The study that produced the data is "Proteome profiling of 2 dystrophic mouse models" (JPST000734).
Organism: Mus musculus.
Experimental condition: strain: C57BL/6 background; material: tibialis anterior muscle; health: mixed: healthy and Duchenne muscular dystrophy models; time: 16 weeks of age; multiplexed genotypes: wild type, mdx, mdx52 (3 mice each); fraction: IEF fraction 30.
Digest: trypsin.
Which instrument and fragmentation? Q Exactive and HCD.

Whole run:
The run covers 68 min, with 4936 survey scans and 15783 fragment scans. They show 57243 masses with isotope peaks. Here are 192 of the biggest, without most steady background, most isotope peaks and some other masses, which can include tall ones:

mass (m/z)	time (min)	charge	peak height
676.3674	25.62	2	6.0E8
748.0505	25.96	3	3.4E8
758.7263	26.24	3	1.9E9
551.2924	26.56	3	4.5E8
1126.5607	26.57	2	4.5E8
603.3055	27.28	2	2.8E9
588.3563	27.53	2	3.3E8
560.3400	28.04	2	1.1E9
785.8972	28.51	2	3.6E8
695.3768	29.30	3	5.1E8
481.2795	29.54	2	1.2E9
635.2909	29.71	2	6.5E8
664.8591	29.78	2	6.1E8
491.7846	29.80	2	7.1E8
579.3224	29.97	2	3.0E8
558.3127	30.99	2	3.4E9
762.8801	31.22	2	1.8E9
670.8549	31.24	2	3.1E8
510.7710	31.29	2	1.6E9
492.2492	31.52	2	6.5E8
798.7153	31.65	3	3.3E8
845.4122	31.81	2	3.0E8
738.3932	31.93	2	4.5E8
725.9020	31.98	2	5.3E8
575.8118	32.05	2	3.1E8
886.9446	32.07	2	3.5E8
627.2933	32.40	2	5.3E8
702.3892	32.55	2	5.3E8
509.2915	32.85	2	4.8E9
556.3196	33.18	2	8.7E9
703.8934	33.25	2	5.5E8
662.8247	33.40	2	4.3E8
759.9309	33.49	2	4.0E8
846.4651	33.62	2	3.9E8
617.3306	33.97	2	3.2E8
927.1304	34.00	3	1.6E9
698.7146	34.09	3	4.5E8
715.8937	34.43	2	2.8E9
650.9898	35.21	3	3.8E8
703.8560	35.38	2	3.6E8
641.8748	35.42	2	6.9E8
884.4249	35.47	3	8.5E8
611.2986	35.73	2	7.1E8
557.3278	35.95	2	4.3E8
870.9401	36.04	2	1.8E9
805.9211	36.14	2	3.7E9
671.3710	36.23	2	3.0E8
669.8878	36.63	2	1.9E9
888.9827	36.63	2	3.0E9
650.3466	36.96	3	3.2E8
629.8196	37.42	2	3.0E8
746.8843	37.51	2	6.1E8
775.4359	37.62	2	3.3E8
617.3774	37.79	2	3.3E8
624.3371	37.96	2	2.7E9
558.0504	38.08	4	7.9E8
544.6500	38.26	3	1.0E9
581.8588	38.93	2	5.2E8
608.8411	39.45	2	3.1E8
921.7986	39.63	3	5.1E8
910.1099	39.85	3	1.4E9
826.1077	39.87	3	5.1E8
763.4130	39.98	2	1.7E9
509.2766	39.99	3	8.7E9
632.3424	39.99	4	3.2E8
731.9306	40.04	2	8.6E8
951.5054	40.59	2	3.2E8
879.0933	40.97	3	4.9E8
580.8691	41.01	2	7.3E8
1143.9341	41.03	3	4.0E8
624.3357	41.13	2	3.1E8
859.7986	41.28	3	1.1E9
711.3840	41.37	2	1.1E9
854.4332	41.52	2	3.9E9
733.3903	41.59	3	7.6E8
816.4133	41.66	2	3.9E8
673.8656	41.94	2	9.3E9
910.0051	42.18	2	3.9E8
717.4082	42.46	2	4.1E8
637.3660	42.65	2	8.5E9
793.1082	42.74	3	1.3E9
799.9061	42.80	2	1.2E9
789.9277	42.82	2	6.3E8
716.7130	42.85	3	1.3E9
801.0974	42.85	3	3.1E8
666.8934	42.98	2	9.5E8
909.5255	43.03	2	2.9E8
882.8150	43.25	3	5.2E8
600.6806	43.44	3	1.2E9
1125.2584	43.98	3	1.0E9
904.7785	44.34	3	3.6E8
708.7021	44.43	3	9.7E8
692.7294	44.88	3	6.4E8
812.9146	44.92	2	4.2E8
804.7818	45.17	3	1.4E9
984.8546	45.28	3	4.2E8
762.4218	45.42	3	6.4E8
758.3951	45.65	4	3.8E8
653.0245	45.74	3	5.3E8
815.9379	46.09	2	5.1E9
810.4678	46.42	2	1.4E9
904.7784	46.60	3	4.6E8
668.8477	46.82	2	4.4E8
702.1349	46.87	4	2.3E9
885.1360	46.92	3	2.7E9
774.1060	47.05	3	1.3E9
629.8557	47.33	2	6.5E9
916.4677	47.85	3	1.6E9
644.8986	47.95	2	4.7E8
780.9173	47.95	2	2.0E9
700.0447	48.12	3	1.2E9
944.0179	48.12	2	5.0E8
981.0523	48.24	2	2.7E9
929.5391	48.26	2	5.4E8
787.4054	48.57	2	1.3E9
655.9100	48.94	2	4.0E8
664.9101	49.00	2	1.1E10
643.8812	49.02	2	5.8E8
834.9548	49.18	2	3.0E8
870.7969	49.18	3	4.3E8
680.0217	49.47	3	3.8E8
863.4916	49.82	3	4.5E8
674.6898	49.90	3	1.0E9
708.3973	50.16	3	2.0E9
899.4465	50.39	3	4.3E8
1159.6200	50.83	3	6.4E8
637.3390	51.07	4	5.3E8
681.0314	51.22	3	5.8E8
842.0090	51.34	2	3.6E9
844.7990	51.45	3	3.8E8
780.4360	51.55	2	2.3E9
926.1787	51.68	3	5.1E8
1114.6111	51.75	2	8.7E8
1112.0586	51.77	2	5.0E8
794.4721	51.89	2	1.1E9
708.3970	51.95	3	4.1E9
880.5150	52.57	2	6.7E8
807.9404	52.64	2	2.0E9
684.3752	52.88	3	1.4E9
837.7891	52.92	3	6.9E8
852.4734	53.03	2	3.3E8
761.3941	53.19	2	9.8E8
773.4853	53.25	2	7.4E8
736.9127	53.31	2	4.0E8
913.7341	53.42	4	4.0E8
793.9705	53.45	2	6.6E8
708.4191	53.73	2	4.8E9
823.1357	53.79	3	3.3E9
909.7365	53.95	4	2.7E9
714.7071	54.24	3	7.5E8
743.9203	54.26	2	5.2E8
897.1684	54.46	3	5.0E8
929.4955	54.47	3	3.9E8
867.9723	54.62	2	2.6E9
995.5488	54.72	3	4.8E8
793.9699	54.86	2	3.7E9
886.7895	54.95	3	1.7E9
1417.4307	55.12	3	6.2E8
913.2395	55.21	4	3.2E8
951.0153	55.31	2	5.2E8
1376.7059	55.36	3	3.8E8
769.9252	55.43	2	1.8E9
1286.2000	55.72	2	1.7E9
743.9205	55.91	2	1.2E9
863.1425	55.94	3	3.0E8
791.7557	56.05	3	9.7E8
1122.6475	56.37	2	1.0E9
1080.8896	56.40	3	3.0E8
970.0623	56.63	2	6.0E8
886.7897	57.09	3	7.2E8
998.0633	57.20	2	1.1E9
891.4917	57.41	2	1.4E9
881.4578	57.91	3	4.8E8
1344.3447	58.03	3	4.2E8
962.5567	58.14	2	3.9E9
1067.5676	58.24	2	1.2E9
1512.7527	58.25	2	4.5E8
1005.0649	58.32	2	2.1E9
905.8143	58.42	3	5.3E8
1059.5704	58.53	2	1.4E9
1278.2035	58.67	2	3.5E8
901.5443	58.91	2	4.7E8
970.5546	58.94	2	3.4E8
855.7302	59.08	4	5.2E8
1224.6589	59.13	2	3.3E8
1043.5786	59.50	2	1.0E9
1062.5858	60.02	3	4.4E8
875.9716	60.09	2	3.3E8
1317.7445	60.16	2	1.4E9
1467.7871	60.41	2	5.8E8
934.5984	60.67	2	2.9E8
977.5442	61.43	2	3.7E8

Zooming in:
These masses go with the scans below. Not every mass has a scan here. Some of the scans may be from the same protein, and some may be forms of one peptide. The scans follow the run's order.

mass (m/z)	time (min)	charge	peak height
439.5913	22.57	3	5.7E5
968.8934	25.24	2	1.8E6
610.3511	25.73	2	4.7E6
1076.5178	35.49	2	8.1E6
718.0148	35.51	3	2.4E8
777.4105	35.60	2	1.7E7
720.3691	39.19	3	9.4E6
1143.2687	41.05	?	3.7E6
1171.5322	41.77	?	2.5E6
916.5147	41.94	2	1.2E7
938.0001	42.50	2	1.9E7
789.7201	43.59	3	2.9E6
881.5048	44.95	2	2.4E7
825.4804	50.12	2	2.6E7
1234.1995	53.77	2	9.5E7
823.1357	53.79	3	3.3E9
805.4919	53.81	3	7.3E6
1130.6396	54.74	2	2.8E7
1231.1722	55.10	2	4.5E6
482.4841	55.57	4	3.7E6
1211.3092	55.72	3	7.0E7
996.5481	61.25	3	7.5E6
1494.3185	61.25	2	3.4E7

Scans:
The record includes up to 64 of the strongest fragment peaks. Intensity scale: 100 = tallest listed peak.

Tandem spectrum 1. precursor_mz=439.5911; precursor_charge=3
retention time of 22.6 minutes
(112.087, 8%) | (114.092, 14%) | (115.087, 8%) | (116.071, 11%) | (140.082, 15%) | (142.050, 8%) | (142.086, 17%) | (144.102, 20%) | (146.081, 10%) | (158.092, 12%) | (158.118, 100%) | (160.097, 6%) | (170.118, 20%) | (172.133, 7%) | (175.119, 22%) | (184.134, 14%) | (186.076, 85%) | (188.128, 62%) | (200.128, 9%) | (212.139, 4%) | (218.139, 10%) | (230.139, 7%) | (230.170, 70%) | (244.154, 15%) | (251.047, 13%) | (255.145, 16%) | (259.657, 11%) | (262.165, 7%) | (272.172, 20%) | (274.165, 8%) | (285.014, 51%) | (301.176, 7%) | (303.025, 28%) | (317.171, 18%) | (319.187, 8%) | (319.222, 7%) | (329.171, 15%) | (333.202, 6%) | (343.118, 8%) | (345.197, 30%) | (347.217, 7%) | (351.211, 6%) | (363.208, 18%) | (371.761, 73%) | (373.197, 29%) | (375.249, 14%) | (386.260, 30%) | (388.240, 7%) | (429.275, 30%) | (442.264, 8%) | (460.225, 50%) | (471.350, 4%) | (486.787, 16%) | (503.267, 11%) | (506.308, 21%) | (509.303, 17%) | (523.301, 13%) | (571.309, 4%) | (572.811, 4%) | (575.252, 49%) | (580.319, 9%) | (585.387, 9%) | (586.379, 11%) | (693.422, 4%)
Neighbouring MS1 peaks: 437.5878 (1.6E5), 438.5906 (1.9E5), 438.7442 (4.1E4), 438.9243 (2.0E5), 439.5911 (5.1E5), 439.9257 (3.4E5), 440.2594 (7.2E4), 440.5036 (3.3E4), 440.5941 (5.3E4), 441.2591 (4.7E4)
Shortlist:
1) [TMT6plex]-DN[Deamidated]DIK[TMT6plex]PR - confident, 98%
Identified fragments:
| m/z | ion |
|---|---|
| 175.119 | y1 +R |
| 272.172 | y2 +P |
| 371.761 | y4²⁺ +IK[TMT6plex] |
| 429.275 | y5²⁺ +D |
| 486.787 | y6²⁺ +N[Deamidated] |
| 345.197 | b1 +[TMT6plex]-D |
| 460.225 | b2 +N[Deamidated] |
| 575.252 | b3 +D |
| 523.301 | b5²⁺ +IK[TMT6plex] |
| 158.092 | y1-NH3 |
| 255.145 | y2-NH3 |
| 586.379 | int DIK[TMT6plex] |
| 112.087 | R-NH3 immonium |
| 230.170 | cleaved tag |

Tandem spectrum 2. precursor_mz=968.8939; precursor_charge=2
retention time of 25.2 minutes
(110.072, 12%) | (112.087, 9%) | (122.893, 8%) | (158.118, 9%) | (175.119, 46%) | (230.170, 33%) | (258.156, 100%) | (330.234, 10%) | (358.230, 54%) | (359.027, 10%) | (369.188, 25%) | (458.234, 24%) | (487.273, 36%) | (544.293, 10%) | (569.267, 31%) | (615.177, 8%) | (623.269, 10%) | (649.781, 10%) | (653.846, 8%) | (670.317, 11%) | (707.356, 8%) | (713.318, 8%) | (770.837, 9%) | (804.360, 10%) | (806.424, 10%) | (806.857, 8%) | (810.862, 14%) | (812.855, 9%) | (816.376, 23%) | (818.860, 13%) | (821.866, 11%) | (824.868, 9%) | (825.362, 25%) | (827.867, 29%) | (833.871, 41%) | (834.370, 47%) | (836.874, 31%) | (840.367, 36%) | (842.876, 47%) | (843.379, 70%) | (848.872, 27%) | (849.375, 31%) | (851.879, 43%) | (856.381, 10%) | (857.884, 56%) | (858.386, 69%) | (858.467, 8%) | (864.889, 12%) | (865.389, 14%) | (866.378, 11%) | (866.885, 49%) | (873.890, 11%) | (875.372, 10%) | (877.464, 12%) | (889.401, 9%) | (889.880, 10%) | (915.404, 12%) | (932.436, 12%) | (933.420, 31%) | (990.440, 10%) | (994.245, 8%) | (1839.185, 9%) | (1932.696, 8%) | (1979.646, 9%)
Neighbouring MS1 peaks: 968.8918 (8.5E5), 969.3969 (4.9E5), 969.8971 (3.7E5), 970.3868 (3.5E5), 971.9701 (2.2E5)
Shortlist: not identified

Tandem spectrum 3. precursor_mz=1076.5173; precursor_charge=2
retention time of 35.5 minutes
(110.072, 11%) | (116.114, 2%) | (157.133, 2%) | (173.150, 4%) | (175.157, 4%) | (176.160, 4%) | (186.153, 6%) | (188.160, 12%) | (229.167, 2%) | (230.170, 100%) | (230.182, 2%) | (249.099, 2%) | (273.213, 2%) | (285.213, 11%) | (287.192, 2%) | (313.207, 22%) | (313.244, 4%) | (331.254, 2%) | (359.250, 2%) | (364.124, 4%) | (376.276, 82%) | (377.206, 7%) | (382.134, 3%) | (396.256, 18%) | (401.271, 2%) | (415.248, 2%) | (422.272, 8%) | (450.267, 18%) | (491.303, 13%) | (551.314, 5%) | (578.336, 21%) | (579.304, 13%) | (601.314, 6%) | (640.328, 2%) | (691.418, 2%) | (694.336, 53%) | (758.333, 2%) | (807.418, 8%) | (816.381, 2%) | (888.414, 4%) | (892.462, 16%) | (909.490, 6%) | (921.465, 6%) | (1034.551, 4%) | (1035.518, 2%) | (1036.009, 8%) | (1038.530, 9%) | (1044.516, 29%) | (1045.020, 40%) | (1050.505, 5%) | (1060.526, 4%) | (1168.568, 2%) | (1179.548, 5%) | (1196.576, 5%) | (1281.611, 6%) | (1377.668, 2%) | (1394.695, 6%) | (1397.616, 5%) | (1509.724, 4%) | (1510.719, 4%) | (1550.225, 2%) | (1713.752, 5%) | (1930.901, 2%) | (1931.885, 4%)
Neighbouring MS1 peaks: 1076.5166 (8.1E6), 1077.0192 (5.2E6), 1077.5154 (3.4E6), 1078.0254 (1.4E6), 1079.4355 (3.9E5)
Shortlist:
1) [TMT6plex]-M[Oxidation]HEDINEEW[Dioxidation]ISDK[TMT6plex] - fairly confident, 90%
Identified fragments:
| m/z | ion |
|---|---|
| 376.276 | y1 +K[TMT6plex] |
| 491.303 | y2 +D |
| 578.336 | y3 +S |
| 691.418 | y4 +I |
| 909.490 | y5 +W[Dioxidation] |
| 1038.530 | y6 +E |
| 1281.611 | y8 +NE |
| 1394.695 | y9 +I |
| 1509.724 | y10 +D |
| 888.414 | y12²⁺ +HE |
| 377.206 | b1 +[TMT6plex]-M[Oxidation] |
| 758.333 | b4 +HED |
| 359.250 | y1-NH3 |
| 892.462 | y5-NH3 |
| 1377.668 | y9-NH3 |
| 450.267 | b2-CH4SO |
| 694.336 | b4-CH4SO |
| 807.418 | b5-CH4SO |
| 921.465 | b6-CH4SO |
| 1050.505 | b7-CH4SO |
| 1179.548 | b8-CH4SO |
| 1397.616 | b9-CH4SO |
| 1044.516 | prec-CH4SO²⁺ |
| 364.124 | int HED-H2O |
| 382.134 | int HED |
| 110.072 | H immonium |
| 230.170 | cleaved tag |
| 1045.020 | prec-CH4SO²⁺ 13C |
| 1510.719 | y10 13C |

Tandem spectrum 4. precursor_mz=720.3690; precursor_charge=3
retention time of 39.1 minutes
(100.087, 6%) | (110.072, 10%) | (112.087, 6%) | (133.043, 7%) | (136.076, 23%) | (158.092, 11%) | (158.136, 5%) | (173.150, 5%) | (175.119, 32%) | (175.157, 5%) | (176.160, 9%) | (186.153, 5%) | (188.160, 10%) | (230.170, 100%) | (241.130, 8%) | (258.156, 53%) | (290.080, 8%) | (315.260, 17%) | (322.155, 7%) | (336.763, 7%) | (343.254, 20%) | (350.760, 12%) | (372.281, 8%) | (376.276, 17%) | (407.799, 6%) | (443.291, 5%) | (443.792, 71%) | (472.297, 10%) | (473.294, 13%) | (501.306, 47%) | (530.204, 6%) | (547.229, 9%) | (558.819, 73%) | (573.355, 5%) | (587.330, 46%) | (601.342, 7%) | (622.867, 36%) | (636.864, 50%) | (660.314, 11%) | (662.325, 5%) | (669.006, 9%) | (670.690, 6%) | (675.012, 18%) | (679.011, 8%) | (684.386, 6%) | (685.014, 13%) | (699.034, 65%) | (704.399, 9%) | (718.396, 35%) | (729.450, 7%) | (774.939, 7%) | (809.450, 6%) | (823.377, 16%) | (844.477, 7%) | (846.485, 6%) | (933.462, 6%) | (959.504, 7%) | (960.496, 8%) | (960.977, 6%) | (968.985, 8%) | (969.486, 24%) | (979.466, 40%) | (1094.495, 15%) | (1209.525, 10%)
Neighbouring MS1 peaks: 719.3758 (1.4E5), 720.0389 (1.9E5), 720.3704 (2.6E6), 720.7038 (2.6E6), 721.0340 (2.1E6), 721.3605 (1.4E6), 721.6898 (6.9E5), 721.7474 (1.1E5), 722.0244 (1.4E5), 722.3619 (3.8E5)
Shortlist:
1) [TMT6plex]-LK[TMT6plex]ADDDGVYLC[Carbamidomethyl]EM[Oxidation]R - confident, 99%
Identified fragments:
| m/z | ion |
|---|---|
| 175.119 | y1 +R |
| 322.155 | y2 +M[Oxidation] |
| 343.254 | b1 +[TMT6plex]-L |
| 350.760 | b2²⁺ +K[TMT6plex] |
| 443.792 | b4²⁺ +AD |
| 501.306 | b5²⁺ +D |
| 558.819 | b6²⁺ +D |
| 587.330 | b7²⁺ +G |
| 636.864 | b8²⁺ +V |
| 718.396 | b9²⁺ +Y |
| 774.939 | b10²⁺ +L |
| 158.092 | y1-NH3 |
| 258.156 | y2-CH4SO |
| 547.229 | y4-CH4SO |
| 660.314 | y5-CH4SO |
| 823.377 | y6-CH4SO |
| 979.466 | y8-CH4SO |
| 1094.495 | y9-CH4SO |
| 1209.525 | y10-CH4SO |
| 315.260 | a1 |
| 699.034 | prec-CH4SO³⁺ |
| 112.087 | R-NH3 immonium |
| 133.043 | C(cam) immonium |
| 136.076 | Y immonium |
| 230.170 | cleaved tag |

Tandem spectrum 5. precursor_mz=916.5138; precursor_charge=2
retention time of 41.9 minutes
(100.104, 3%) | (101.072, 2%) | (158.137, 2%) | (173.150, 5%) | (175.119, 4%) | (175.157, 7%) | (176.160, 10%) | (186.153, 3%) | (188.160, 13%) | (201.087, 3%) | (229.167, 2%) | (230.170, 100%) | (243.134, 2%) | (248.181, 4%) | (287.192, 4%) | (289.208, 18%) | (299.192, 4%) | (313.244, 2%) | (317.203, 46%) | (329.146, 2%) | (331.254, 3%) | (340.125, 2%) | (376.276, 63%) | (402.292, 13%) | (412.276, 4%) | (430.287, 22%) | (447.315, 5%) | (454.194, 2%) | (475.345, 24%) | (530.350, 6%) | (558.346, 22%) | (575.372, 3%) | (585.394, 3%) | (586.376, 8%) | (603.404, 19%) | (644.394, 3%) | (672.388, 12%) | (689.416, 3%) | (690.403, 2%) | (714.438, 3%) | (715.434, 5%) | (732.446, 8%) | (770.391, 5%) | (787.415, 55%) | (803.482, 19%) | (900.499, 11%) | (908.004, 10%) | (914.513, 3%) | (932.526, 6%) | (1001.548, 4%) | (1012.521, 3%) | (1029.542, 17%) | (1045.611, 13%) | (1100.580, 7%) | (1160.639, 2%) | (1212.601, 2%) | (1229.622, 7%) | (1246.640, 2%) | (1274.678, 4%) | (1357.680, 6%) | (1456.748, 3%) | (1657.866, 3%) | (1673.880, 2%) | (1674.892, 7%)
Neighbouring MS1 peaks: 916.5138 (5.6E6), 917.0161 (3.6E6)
Shortlist:
1) [TMT6plex]-SLQNDLEAEQVK[TMT6plex] - confident, 99%
Identified fragments:
| m/z | ion |
|---|---|
| 376.276 | y1 +K[TMT6plex] |
| 475.345 | y2 +V |
| 603.404 | y3 +Q |
| 732.446 | y4 +E |
| 803.482 | y5 +A |
| 932.526 | y6 +E |
| 1045.611 | y7 +L |
| 1160.639 | y8 +D |
| 1274.678 | y9 +N |
| 317.203 | b1 +[TMT6plex]-S |
| 430.287 | b2 +L |
| 558.346 | b3 +Q |
| 672.388 | b4 +N |
| 787.415 | b5 +D |
| 900.499 | b6 +L |
| 1029.542 | b7 +E |
| 1100.580 | b8 +A |
| 1229.622 | b9 +E |
| 1357.680 | b10 +Q |
| 1456.748 | b11 +V |
| 585.394 | y3-H2O |
| 586.376 | y3-NH3 |
| 714.438 | y4-H2O |
| 914.513 | y6-H2O |
| 412.276 | b2-H2O |
| 770.391 | b5-NH3 |
| 1012.521 | b7-NH3 |
| 1212.601 | b9-NH3 |
| 289.208 | a1 |
| 402.292 | a2 |
| 530.350 | a3 |
| 644.394 | a4 |
| 1001.548 | a7 |
| 908.004 | prec-NH3²⁺ |
| 201.087 | int EA |
| 243.134 | int LE |
| 329.146 | int AEQ |
| 101.072 | Q immonium |
| 230.170 | cleaved tag |

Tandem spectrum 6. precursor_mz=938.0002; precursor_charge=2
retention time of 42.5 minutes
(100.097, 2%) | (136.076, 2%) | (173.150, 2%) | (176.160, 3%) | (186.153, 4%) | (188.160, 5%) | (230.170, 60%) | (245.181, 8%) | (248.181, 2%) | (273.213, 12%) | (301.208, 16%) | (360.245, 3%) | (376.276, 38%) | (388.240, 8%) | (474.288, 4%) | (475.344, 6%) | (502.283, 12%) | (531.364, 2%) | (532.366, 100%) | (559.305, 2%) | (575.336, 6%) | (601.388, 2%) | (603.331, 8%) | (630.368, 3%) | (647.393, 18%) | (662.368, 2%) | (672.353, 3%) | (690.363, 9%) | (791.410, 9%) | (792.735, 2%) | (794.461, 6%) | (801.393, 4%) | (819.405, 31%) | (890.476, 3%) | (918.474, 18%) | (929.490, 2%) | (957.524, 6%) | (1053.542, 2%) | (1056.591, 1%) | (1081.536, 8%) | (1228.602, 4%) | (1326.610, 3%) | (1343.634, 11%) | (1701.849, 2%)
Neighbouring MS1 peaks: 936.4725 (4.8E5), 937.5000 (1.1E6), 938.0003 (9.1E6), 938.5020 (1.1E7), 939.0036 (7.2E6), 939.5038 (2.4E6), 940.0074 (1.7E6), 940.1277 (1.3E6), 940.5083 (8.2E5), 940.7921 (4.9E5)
Shortlist:
1) [TMT6plex]-ASNTSEVYFDGVK[TMT6plex] - confident, 99%
Identified fragments:
| m/z | ion |
|---|---|
| 376.276 | y1 +K[TMT6plex] |
| 475.344 | y2 +V |
| 532.366 | y3 +G |
| 647.393 | y4 +D |
| 794.461 | y5 +F |
| 957.524 | y6 +Y |
| 1056.591 | y7 +V |
| 301.208 | b1 +[TMT6plex]-A |
| 388.240 | b2 +S |
| 502.283 | b3 +N |
| 603.331 | b4 +T |
| 690.363 | b5 +S |
| 819.405 | b6 +E |
| 918.474 | b7 +V |
| 1081.536 | b8 +Y |
| 1228.602 | b9 +F |
| 1343.634 | b10 +D |
| 630.368 | y4-NH3 |
| 672.353 | b5-H2O |
| 801.393 | b6-H2O |
| 1326.610 | b10-NH3 |
| 273.213 | a1 |
| 360.245 | a2 |
| 474.288 | a3 |
| 575.336 | a4 |
| 662.368 | a5 |
| 791.410 | a6 |
| 890.476 | a7 |
| 1053.542 | a8 |
| 929.490 | prec-NH3²⁺ |
| 136.076 | Y immonium |
| 230.170 | cleaved tag |

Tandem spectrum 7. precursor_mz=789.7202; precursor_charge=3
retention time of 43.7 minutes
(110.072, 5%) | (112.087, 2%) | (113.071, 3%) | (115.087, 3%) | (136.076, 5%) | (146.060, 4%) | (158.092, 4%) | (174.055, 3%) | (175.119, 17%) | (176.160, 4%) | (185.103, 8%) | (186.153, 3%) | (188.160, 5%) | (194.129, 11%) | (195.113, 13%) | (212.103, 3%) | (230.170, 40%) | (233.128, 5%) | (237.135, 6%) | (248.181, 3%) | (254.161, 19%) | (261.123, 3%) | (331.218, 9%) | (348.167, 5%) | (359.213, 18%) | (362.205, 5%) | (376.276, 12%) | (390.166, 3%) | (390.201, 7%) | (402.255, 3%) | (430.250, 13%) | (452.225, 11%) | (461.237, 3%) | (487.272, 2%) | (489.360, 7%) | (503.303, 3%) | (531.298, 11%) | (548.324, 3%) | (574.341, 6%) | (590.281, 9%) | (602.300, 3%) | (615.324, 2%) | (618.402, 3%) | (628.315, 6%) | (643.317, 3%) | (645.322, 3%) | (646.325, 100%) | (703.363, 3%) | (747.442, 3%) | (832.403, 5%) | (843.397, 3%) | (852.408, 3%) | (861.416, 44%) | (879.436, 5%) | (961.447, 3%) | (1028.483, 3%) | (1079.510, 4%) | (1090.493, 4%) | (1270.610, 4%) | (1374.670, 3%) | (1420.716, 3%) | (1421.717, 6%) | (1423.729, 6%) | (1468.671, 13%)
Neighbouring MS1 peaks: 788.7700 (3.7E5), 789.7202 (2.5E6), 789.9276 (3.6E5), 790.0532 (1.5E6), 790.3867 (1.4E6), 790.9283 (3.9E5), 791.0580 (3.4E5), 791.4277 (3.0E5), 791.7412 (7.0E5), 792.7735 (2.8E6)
Shortlist:
1) [TMT6plex]-EATDPRPYEAENAIESW[Trp->Kynurenin]R - fairly confident, 90%
Identified fragments:
| m/z | ion |
|---|---|
| 175.119 | y1 +R |
| 452.225 | y3 +SW[Trp->Kynurenin] |
| 879.436 | y7 |
| 1079.510 | y9 +AE |
| 1468.671 | y12 +PYE |
| 861.416 | y14²⁺ +PR |
| 359.213 | b1 +[TMT6plex]-E |
| 430.250 | b2 +A |
| 531.298 | b3 +T |
| 646.325 | b4 +D |
| 158.092 | y1-NH3 |
| 348.167 | y2-NH3 |
| 852.408 | y14-H2O²⁺ |
| 628.315 | b4-H2O |
| 331.218 | a1 |
| 402.255 | a2 |
| 503.303 | a3 |
| 233.128 | int PY-CO |
| 254.161 | int PR |
| 261.123 | int PY |
| 390.166 | int PYE |
| 643.317 | int PRPYE |
| 112.087 | R-NH3 immonium |
| 136.076 | Y immonium |
| 230.170 | cleaved tag |

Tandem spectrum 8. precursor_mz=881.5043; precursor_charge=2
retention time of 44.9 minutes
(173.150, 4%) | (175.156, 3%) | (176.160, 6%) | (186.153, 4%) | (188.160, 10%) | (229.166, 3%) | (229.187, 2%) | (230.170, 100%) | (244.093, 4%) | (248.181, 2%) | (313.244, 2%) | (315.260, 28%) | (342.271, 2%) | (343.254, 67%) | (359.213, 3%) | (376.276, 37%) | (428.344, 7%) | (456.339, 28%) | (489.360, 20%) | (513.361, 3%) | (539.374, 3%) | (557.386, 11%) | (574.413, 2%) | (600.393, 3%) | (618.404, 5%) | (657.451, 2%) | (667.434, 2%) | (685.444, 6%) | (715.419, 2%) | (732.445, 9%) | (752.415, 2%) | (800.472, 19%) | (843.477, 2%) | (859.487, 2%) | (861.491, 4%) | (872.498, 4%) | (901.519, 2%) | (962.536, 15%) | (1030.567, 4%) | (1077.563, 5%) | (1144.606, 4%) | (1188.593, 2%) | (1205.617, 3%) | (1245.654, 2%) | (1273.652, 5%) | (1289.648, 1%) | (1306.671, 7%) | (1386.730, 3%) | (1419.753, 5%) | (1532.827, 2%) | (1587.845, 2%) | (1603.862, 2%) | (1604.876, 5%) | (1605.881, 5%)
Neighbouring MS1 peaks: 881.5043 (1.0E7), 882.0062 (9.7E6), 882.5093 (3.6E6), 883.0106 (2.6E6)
Shortlist:
1) [TMT6plex]-LITQDTENELK[TMT6plex] - confident, 99%
Identified fragments:
| m/z | ion |
|---|---|
| 376.276 | y1 +K[TMT6plex] |
| 489.360 | y2 +L |
| 618.404 | y3 +E |
| 732.445 | y4 +N |
| 861.491 | y5 +E |
| 962.536 | y6 +T |
| 1077.563 | y7 +D |
| 1205.617 | y8 +Q |
| 1306.671 | y9 +T |
| 1419.753 | y10 +I |
| 343.254 | b1 +[TMT6plex]-L |
| 456.339 | b2 +I |
| 557.386 | b3 +T |
| 685.444 | b4 +Q |
| 800.472 | b5 +D |
| 901.519 | b6 +T |
| 1030.567 | b7 +E |
| 1144.606 | b8 +N |
| 1273.652 | b9 +E |
| 1386.730 | b10 +L |
| 600.393 | y3-H2O |
| 715.419 | y4-NH3 |
| 843.477 | y5-H2O |
| 1188.593 | y8-NH3 |
| 1289.648 | y9-NH3 |
| 539.374 | b3-H2O |
| 667.434 | b4-H2O |
| 315.260 | a1 |
| 428.344 | a2 |
| 657.451 | a4 |
| 1245.654 | a9 |
| 872.498 | prec-H2O²⁺ |
| 244.093 | int QD |
| 230.170 | cleaved tag |

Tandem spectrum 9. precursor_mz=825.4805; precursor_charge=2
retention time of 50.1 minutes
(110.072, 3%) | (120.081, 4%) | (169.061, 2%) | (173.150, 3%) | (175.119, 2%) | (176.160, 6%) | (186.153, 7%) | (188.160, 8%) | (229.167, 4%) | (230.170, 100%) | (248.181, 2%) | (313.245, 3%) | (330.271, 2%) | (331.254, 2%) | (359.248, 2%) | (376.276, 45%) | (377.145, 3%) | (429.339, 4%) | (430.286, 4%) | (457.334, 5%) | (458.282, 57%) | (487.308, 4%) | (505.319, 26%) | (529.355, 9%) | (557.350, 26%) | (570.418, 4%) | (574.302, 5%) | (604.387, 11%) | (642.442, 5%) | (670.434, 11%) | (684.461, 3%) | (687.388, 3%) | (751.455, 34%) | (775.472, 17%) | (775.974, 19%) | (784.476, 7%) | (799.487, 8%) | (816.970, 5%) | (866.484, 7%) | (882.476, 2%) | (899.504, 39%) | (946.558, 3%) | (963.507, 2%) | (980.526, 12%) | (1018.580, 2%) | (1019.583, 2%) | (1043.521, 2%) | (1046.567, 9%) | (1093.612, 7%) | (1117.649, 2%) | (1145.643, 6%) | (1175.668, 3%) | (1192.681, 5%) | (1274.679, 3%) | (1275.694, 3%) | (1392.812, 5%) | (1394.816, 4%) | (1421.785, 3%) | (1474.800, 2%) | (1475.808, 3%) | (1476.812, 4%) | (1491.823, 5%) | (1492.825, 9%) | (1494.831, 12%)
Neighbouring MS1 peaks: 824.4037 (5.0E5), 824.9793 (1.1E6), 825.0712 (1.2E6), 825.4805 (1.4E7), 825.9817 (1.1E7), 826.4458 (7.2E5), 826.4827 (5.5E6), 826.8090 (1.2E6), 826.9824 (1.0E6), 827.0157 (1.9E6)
Shortlist:
1) [TMT6plex]-K[Succinyl]VINDFVEK[TMT6plex] - fairly confident, 90%
Identified fragments:
| m/z | ion |
|---|---|
| 376.276 | y1 +K[TMT6plex] |
| 505.319 | y2 +E |
| 604.387 | y3 +V |
| 751.455 | y4 +F |
| 866.484 | y5 +D |
| 980.526 | y6 +N |
| 1093.612 | y7 +I |
| 1192.681 | y8 +V |
| 458.282 | b1 +[TMT6plex]-K[Succinyl] |
| 557.350 | b2 +V |
| 670.434 | b3 +I |
| 784.476 | b4 +N |
| 899.504 | b5 +D |
| 1046.567 | b6 +F |
| 1145.643 | b7 +V |
| 1274.679 | b8 +E |
| 359.248 | y1-NH3 |
| 487.308 | y2-H2O |
| 963.507 | y6-NH3 |
| 882.476 | b5-NH3 |
| 430.286 | a1 |
| 529.355 | a2 |
| 642.442 | a3 |
| 1018.580 | a6 |
| 1117.649 | a7 |
| 816.970 | prec-NH3²⁺ |
| 377.145 | int NDF |
| 120.081 | F immonium |
| 230.170 | cleaved tag |
| 1019.583 | a6 13C |

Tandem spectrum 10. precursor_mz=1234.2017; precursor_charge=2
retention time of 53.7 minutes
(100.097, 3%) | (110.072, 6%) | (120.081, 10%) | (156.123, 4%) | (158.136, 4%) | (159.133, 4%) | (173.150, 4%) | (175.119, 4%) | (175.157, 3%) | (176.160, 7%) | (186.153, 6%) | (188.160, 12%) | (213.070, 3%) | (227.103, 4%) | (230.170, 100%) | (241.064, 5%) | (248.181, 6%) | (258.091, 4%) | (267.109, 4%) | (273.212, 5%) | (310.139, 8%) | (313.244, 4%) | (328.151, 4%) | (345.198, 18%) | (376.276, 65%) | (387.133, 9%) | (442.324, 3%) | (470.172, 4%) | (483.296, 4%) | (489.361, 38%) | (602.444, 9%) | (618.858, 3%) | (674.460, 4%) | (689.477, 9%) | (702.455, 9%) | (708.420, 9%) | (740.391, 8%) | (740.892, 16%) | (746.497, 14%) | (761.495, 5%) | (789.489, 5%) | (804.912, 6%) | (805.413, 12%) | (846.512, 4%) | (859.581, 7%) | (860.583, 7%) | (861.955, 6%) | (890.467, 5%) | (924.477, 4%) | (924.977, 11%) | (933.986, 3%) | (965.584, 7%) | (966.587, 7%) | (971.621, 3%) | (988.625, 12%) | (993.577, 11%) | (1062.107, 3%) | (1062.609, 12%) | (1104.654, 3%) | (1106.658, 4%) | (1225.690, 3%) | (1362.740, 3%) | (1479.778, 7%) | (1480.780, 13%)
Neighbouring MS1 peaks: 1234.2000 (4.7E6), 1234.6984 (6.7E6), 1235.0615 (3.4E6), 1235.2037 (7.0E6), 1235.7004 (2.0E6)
Shortlist:
1) [TMT6plex]-DK[TMT6plex]SGFIEEDELGSILK[TMT6plex] - confident, 99%
Identified fragments:
| m/z | ion |
|---|---|
| 376.276 | y1 +K[TMT6plex] |
| 489.361 | y2 +L |
| 602.444 | y3 +I |
| 689.477 | y4 +S |
| 746.497 | y5 +G |
| 859.581 | y6 +L |
| 988.625 | y7 +E |
| 1062.107 | y15²⁺ |
| 345.198 | b1 +[TMT6plex]-D |
| 702.455 | b2 +K[TMT6plex] |
| 789.489 | b3 +S |
| 846.512 | b4 +G |
| 993.577 | b5 +F |
| 1106.658 | b6 +I |
| 1479.778 | b9 +EED |
| 740.391 | b9²⁺ |
| 804.912 | b10²⁺ +E |
| 924.477 | b13-H2O²⁺ |
| 924.977 | b13-NH3²⁺ |
| 674.460 | a2 |
| 761.495 | a3 |
| 965.584 | a5 |
| 1225.690 | prec-NH3²⁺ |
| 120.081 | F immonium |
| 230.170 | cleaved tag |
| 805.413 | b10²⁺ 13C |
| 860.583 | y6 13C |
| 966.587 | a5 13C |

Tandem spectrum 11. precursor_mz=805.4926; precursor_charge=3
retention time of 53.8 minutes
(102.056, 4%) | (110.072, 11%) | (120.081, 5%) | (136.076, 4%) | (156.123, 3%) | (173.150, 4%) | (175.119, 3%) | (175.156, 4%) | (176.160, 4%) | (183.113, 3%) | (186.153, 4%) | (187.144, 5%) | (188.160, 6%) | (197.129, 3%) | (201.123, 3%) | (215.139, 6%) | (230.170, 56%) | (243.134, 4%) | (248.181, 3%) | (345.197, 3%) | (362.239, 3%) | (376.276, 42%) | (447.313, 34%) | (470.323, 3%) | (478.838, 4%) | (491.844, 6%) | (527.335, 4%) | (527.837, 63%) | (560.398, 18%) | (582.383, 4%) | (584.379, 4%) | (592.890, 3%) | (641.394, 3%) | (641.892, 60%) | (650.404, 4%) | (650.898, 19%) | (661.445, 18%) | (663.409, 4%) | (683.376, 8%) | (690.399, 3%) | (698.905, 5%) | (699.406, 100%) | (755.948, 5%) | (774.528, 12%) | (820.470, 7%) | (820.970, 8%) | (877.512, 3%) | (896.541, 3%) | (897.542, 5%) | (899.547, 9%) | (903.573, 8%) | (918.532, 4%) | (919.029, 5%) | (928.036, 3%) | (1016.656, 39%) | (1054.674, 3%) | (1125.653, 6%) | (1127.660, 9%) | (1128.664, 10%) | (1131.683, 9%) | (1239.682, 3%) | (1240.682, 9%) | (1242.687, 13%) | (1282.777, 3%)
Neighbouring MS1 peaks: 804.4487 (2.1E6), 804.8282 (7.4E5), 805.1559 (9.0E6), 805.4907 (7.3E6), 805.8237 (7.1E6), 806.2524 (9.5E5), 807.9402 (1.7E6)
Shortlist: not identified

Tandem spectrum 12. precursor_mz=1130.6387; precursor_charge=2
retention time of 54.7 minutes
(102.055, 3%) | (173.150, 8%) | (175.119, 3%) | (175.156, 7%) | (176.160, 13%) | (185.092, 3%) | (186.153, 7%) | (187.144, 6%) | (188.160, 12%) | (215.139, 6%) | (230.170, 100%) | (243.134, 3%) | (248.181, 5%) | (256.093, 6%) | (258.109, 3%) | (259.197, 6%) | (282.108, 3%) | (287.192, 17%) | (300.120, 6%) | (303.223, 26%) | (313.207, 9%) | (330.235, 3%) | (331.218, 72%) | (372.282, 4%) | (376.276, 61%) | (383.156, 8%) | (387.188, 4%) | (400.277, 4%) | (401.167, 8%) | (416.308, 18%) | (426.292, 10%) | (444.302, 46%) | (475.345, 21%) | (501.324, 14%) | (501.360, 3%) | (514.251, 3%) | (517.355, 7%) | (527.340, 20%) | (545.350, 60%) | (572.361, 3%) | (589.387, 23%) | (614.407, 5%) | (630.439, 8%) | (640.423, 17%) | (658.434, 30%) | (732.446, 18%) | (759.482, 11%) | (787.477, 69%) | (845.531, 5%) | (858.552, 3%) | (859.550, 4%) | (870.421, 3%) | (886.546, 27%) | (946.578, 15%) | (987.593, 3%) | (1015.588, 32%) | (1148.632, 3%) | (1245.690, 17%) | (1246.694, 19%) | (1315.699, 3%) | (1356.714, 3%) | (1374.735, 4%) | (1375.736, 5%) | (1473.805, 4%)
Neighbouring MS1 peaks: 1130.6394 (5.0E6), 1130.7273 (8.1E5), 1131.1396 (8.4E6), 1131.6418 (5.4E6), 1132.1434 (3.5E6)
Shortlist:
1) [TMT6plex]-TITLEVEPSDTIE[Methyl]NVK[TMT6plex] - fairly confident, 90%
Identified fragments:
| m/z | ion |
|---|---|
| 376.276 | y1 +K[TMT6plex] |
| 475.345 | y2 +V |
| 589.387 | y3 +N |
| 732.446 | y4 +E[Methyl] |
| 845.531 | y5 +I |
| 946.578 | y6 +T |
| 1148.632 | y8 +SD |
| 1245.690 | y9 +P |
| 1374.735 | y10 +E |
| 1473.805 | y11 +V |
| 331.218 | b1 +[TMT6plex]-T |
| 444.302 | b2 +I |
| 545.350 | b3 +T |
| 658.434 | b4 +L |
| 787.477 | b5 +E |
| 886.546 | b6 +V |
| 1015.588 | b7 +E |
| 572.361 | y3-NH3 |
| 1356.714 | y10-H2O |
| 426.292 | b2-H2O |
| 527.340 | b3-H2O |
| 640.423 | b4-H2O |
| 303.223 | a1 |
| 416.308 | a2 |
| 517.355 | a3 |
| 630.439 | a4 |
| 759.482 | a5 |
| 858.552 | a6 |
| 987.593 | a7 |
| 185.092 | int PS |
| 187.144 | int IT-CO |
| 215.139 | int IT |
| 243.134 | int LE |
| 258.109 | int E[Methyl]N |
| 282.108 | int PSD-H2O |
| 300.120 | int PSD |
| 401.167 | int PSDT |
| 514.251 | int PSDTI |
| 102.055 | E immonium |
| 230.170 | cleaved tag |
| 1246.694 | y9 13C |
| 1375.736 | y10 13C |

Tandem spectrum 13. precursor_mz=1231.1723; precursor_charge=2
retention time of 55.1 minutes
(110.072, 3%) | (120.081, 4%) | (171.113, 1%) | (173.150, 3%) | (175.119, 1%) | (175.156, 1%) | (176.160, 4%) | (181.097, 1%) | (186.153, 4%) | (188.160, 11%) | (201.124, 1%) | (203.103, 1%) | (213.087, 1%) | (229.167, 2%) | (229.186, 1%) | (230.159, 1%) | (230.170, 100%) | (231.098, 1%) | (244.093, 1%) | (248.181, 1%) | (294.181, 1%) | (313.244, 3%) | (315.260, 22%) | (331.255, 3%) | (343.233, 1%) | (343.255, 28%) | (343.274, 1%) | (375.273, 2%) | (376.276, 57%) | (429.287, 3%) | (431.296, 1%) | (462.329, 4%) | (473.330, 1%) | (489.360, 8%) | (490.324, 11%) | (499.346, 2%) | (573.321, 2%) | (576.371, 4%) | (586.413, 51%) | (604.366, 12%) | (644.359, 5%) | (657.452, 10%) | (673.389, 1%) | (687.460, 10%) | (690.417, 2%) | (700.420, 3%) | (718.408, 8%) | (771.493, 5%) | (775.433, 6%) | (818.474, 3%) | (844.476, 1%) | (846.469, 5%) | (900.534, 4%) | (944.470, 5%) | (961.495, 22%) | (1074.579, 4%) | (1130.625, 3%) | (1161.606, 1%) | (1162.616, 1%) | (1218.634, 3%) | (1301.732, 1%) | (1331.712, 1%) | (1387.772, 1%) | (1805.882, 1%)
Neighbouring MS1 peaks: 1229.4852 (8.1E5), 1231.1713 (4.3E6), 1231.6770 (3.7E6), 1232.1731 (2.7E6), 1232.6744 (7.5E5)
Shortlist:
1) [TMT6plex]-IFNNGADLSGITEENAPLK[TMT6plex] - confident, 99%
Identified fragments:
| m/z | ion |
|---|---|
| 376.276 | y1 +K[TMT6plex] |
| 489.360 | y2 +L |
| 586.413 | y3 +P |
| 657.452 | y4 +A |
| 771.493 | y5 +N |
| 900.534 | y6 +E |
| 1130.625 | y8 +TE |
| 1387.772 | y11 +SGI |
| 343.255 | b1 +[TMT6plex]-I |
| 490.324 | b2 +F |
| 604.366 | b3 +N |
| 718.408 | b4 +N |
| 775.433 | b5 +G |
| 846.469 | b6 +A |
| 961.495 | b7 +D |
| 1074.579 | b8 +L |
| 1161.606 | b9 +S |
| 1218.634 | b10 +G |
| 1331.712 | b11 +I |
| 944.470 | b7-NH3 |
| 315.260 | a1 |
| 462.329 | a2 |
| 576.371 | a3 |
| 690.417 | a4 |
| 818.474 | a6 |
| 171.113 | int GI |
| 201.124 | int LS |
| 203.103 | int TE-CO |
| 213.087 | int TE-H2O |
| 231.098 | int TE |
| 244.093 | int EN |
| 120.081 | F immonium |
| 230.170 | cleaved tag |
| 1162.616 | b9 13C |

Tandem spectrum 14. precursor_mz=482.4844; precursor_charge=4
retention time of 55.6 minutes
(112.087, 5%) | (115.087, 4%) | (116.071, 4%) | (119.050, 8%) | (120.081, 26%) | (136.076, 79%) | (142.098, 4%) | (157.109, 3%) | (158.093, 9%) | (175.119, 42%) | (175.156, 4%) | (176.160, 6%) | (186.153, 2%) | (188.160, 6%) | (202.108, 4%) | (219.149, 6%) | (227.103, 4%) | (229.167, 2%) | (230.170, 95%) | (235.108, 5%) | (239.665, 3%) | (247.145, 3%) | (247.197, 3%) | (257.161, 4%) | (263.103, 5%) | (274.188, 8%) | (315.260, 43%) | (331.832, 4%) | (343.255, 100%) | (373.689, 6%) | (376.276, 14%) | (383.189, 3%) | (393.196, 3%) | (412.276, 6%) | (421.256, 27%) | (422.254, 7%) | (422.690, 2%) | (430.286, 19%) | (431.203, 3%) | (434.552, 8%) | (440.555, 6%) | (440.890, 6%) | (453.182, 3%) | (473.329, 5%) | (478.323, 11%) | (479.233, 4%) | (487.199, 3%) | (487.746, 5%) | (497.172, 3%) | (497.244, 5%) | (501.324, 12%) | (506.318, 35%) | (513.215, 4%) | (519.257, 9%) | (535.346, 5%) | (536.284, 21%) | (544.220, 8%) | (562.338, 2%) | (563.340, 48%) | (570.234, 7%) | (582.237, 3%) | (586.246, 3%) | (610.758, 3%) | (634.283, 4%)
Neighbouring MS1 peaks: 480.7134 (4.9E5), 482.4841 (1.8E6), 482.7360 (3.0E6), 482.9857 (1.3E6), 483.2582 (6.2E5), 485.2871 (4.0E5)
Shortlist:
1) [TMT6plex]-LYGPSSVSFADDFVR with a calcium ion in place of two protons (+37.947 Da); the site is not settled - fairly confident, 90%
Identified fragments:
| m/z | ion |
|---|---|
| 175.119 | y1 +R |
| 274.188 | y2 +V |
| 421.256 | y3 +F |
| 536.284 | y4 +D |
| 343.255 | b1 +[TMT6plex]-L |
| 506.318 | b2 +Y |
| 563.340 | b3 +G |
| 157.109 | y1-H2O |
| 158.093 | y1-NH3 |
| 257.161 | y2-NH3 |
| 519.257 | y4-NH3 |
| 582.237 | y10-NH3²⁺ |
| 315.260 | a1 |
| 478.323 | a2 |
| 535.346 | a3 |
| 219.149 | int FV-CO |
| 235.108 | int SF |
| 247.145 | int FV |
| 263.103 | int DF |
| 112.087 | R-NH3 immonium |
| 120.081 | F immonium |
| 136.076 | Y immonium |
| 230.170 | cleaved tag |

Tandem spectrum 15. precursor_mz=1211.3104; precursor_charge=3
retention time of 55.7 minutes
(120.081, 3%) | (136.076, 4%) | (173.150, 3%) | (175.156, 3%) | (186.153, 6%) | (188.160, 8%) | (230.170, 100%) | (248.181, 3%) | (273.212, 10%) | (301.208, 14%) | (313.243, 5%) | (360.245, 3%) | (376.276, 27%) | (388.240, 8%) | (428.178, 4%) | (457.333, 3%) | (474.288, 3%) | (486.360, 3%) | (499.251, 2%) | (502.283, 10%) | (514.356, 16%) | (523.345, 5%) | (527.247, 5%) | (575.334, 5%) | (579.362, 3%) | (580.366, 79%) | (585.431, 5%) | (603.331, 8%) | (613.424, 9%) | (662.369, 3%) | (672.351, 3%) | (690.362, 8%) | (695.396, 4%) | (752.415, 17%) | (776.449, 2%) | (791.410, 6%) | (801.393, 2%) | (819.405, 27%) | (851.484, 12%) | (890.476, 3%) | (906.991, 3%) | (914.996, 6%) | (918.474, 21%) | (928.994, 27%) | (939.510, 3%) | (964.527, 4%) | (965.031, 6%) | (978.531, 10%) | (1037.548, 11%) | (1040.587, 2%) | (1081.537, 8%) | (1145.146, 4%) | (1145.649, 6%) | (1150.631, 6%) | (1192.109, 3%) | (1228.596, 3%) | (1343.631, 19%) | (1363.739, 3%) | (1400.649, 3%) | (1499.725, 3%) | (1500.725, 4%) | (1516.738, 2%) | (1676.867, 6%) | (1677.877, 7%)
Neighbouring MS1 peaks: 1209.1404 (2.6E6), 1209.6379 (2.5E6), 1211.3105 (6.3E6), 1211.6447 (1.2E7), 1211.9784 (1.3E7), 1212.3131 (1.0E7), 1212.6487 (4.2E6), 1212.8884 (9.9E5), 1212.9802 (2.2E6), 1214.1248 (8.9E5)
Compared with scan 6, the neutral mass is about 1756.92 Da heavier. Recurring here: scan 6's b4, b5, b6, b7, b8, b9, b10 and y1.
Shortlist:
1) [TMT6plex]-ASNTSEVYFDGVK[TMT6plex]VPSENVLGEVGDGFK[TMT6plex] - confident, 99%
Identified fragments:
| m/z | ion |
|---|---|
| 376.276 | y1 +K[TMT6plex] |
| 523.345 | y2 +F |
| 580.366 | y3 +G |
| 695.396 | y4 +D |
| 752.415 | y5 +G |
| 851.484 | y6 +V |
| 1037.548 | y8 +GE |
| 1150.631 | y9 +L |
| 1363.739 | y11 +NV |
| 1676.867 | y14 +PSE |
| 1145.146 | y18²⁺ |
| 301.208 | b1 +[TMT6plex]-A |
| 388.240 | b2 +S |
| 502.283 | b3 +N |
| 603.331 | b4 +T |
| 690.362 | b5 +S |
| 819.405 | b6 +E |
| 918.474 | b7 +V |
| 1081.537 | b8 +Y |
| 1228.596 | b9 +F |
| 1343.631 | b10 +D |
| 1400.649 | b11 +G |
| 1499.725 | b12 +V |
| 928.994 | b13²⁺ +K[TMT6plex] |
| 978.531 | b14²⁺ +V |
| 1192.109 | b18²⁺ |
| 672.351 | b5-H2O |
| 801.393 | b6-H2O |
| 273.212 | a1 |
| 360.245 | a2 |
| 474.288 | a3 |
| 575.334 | a4 |
| 662.369 | a5 |
| 791.410 | a6 |
| 890.476 | a7 |
| 428.178 | int PSEN |
| 457.333 | int VK[TMT6plex] |
| 514.356 | int GVK[TMT6plex] |
| 527.247 | int PSENV |
| 613.424 | int GVK[TMT6plex]V |
| 120.081 | F immonium |
| 136.076 | Y immonium |
| 230.170 | cleaved tag |
| 1145.649 | y18²⁺ 13C |
| 1500.725 | b12 13C |
| 1677.877 | y14 13C |

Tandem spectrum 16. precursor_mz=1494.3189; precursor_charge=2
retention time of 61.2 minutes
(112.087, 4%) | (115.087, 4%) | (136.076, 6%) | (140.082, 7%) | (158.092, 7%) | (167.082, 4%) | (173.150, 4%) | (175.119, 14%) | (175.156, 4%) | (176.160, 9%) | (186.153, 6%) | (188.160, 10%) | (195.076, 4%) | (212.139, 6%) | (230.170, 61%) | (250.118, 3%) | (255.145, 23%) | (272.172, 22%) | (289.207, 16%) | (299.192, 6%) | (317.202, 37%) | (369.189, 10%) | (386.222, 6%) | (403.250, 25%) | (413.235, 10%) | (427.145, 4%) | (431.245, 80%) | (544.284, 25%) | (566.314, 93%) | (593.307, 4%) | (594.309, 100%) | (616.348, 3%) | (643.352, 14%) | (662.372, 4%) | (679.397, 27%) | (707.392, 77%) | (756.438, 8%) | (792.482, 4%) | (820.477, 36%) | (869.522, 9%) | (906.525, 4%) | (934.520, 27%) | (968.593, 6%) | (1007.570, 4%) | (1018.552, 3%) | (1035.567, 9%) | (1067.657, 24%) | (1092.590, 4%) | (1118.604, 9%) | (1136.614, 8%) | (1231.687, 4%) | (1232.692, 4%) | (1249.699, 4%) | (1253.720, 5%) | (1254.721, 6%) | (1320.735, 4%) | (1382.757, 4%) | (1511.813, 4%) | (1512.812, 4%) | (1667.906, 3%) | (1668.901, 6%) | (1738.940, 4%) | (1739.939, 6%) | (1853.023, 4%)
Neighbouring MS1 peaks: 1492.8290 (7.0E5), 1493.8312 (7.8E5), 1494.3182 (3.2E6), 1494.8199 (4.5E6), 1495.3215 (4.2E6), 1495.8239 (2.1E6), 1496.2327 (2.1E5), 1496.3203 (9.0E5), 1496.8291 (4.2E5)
Shortlist:
1) [TMT6plex]-SNYLLNTTIAGVEEADVVLLVGTNPR - confident, 99%
Identified fragments:
| m/z | ion |
|---|---|
| 175.119 | y1 +R |
| 272.172 | y2 +P |
| 544.284 | y5 +GTN |
| 643.352 | y6 +V |
| 756.438 | y7 +L |
| 869.522 | y8 +L |
| 968.593 | y9 +V |
| 1067.657 | y10 +V |
| 1253.720 | y12 +AD |
| 1382.757 | y13 +E |
| 1511.813 | y14 +E |
| 1667.906 | y16 +GV |
| 1738.940 | y17 +A |
| 317.202 | b1 +[TMT6plex]-S |
| 431.245 | b2 +N |
| 594.309 | b3 +Y |
| 707.392 | b4 +L |
| 820.477 | b5 +L |
| 934.520 | b6 +N |
| 1035.567 | b7 +T |
| 1136.614 | b8 +T |
| 1249.699 | b9 +I |
| 1320.735 | b10 +A |
| 158.092 | y1-NH3 |
| 255.145 | y2-NH3 |
| 369.189 | y3-NH3 |
| 413.235 | b2-H2O |
| 1118.604 | b8-H2O |
| 1231.687 | b9-H2O |
| 289.207 | a1 |
| 403.250 | a2 |
| 566.314 | a3 |
| 679.397 | a4 |
| 792.482 | a5 |
| 906.525 | a6 |
| 1007.570 | a7 |
| 112.087 | R-NH3 immonium |
| 136.076 | Y immonium |
| 230.170 | cleaved tag |
| 1232.692 | b9-H2O 13C |
| 1254.721 | y12 13C |
| 1512.812 | y14 13C |
| 1668.901 | y16 13C |
| 1739.939 | y17 13C |

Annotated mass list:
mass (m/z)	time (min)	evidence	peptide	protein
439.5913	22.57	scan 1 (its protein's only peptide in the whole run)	[TMT6plex]-DN[Deamidated]DIK[TMT6plex]PR	Usp13 (rests on one peptide)
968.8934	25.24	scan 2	not assigned	-
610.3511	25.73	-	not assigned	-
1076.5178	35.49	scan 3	[TMT6plex]-M[Oxidation]HEDINEEW[Dioxidation]ISDK[TMT6plex]	Ndufs1
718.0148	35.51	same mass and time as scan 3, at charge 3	[TMT6plex]-M[Oxidation]HEDINEEW[Dioxidation]ISDK[TMT6plex]	Ndufs1
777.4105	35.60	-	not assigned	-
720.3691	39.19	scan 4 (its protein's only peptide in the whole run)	[TMT6plex]-LK[TMT6plex]ADDDGVYLC[Carbamidomethyl]EM[Oxidation]R	Obsl1 (rests on one peptide)
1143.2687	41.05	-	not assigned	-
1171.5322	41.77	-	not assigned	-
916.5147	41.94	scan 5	[TMT6plex]-SLQNDLEAEQVK[TMT6plex]	Utrn
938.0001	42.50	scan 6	[TMT6plex]-ASNTSEVYFDGVK[TMT6plex]	Acadvl
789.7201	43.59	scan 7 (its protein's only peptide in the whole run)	[TMT6plex]-EATDPRPYEAENAIESW[Trp->Kynurenin]R	Capza2 (rests on one peptide)
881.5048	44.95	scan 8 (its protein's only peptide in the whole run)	[TMT6plex]-LITQDTENELK[TMT6plex]	Stat5a (or a close relative) (rests on one peptide)
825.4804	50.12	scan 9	[TMT6plex]-K[Succinyl]VINDFVEK[TMT6plex]	Serpina1b (or a close relative)
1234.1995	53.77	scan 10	[TMT6plex]-DK[TMT6plex]SGFIEEDELGSILK[TMT6plex]	Pvalb
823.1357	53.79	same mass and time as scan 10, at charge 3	[TMT6plex]-DK[TMT6plex]SGFIEEDELGSILK[TMT6plex]	Pvalb
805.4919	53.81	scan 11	not assigned	-
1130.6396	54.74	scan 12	[TMT6plex]-TITLEVEPSDTIE[Methyl]NVK[TMT6plex]	Rps27a (or a close relative)
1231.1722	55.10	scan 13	[TMT6plex]-IFNNGADLSGITEENAPLK[TMT6plex]	Serpina1b (or a close relative)
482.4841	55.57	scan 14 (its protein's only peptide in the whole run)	[TMT6plex]-LYGPSSVSFADDFVR, carrying a calcium ion in place of two protons (+37.947 Da) at an undetermined site	Serpinh1 (rests on one peptide)
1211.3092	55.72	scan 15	[TMT6plex]-ASNTSEVYFDGVK[TMT6plex]VPSENVLGEVGDGFK[TMT6plex]	Acadvl
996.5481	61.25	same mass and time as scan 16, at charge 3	[TMT6plex]-SNYLLNTTIAGVEEADVVLLVGTNPR	Ndufs1
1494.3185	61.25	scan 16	[TMT6plex]-SNYLLNTTIAGVEEADVVLLVGTNPR	Ndufs1

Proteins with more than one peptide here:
- Scans 3 and 16: 2 peptides of NADH-ubiquinone oxidoreductase 75 kDa subunit, mitochondrial (Ndufs1, Q91VD9). These scans cover residues 277-289 and 383-408 of its 727 residues.
- Scans 6 and 15: 2 peptides of Very long-chain specific acyl-CoA dehydrogenase, mitochondrial (Acadvl, P50544). These scans cover residues 305-332 of its 656 residues.
- Scans 9 and 13: 2 peptides of Alpha-1-antitrypsin 1-2 (Serpina1b, P22599). These scans cover residues 173-181 and 329-347 of its 413 residues. Each could also come from a close relative.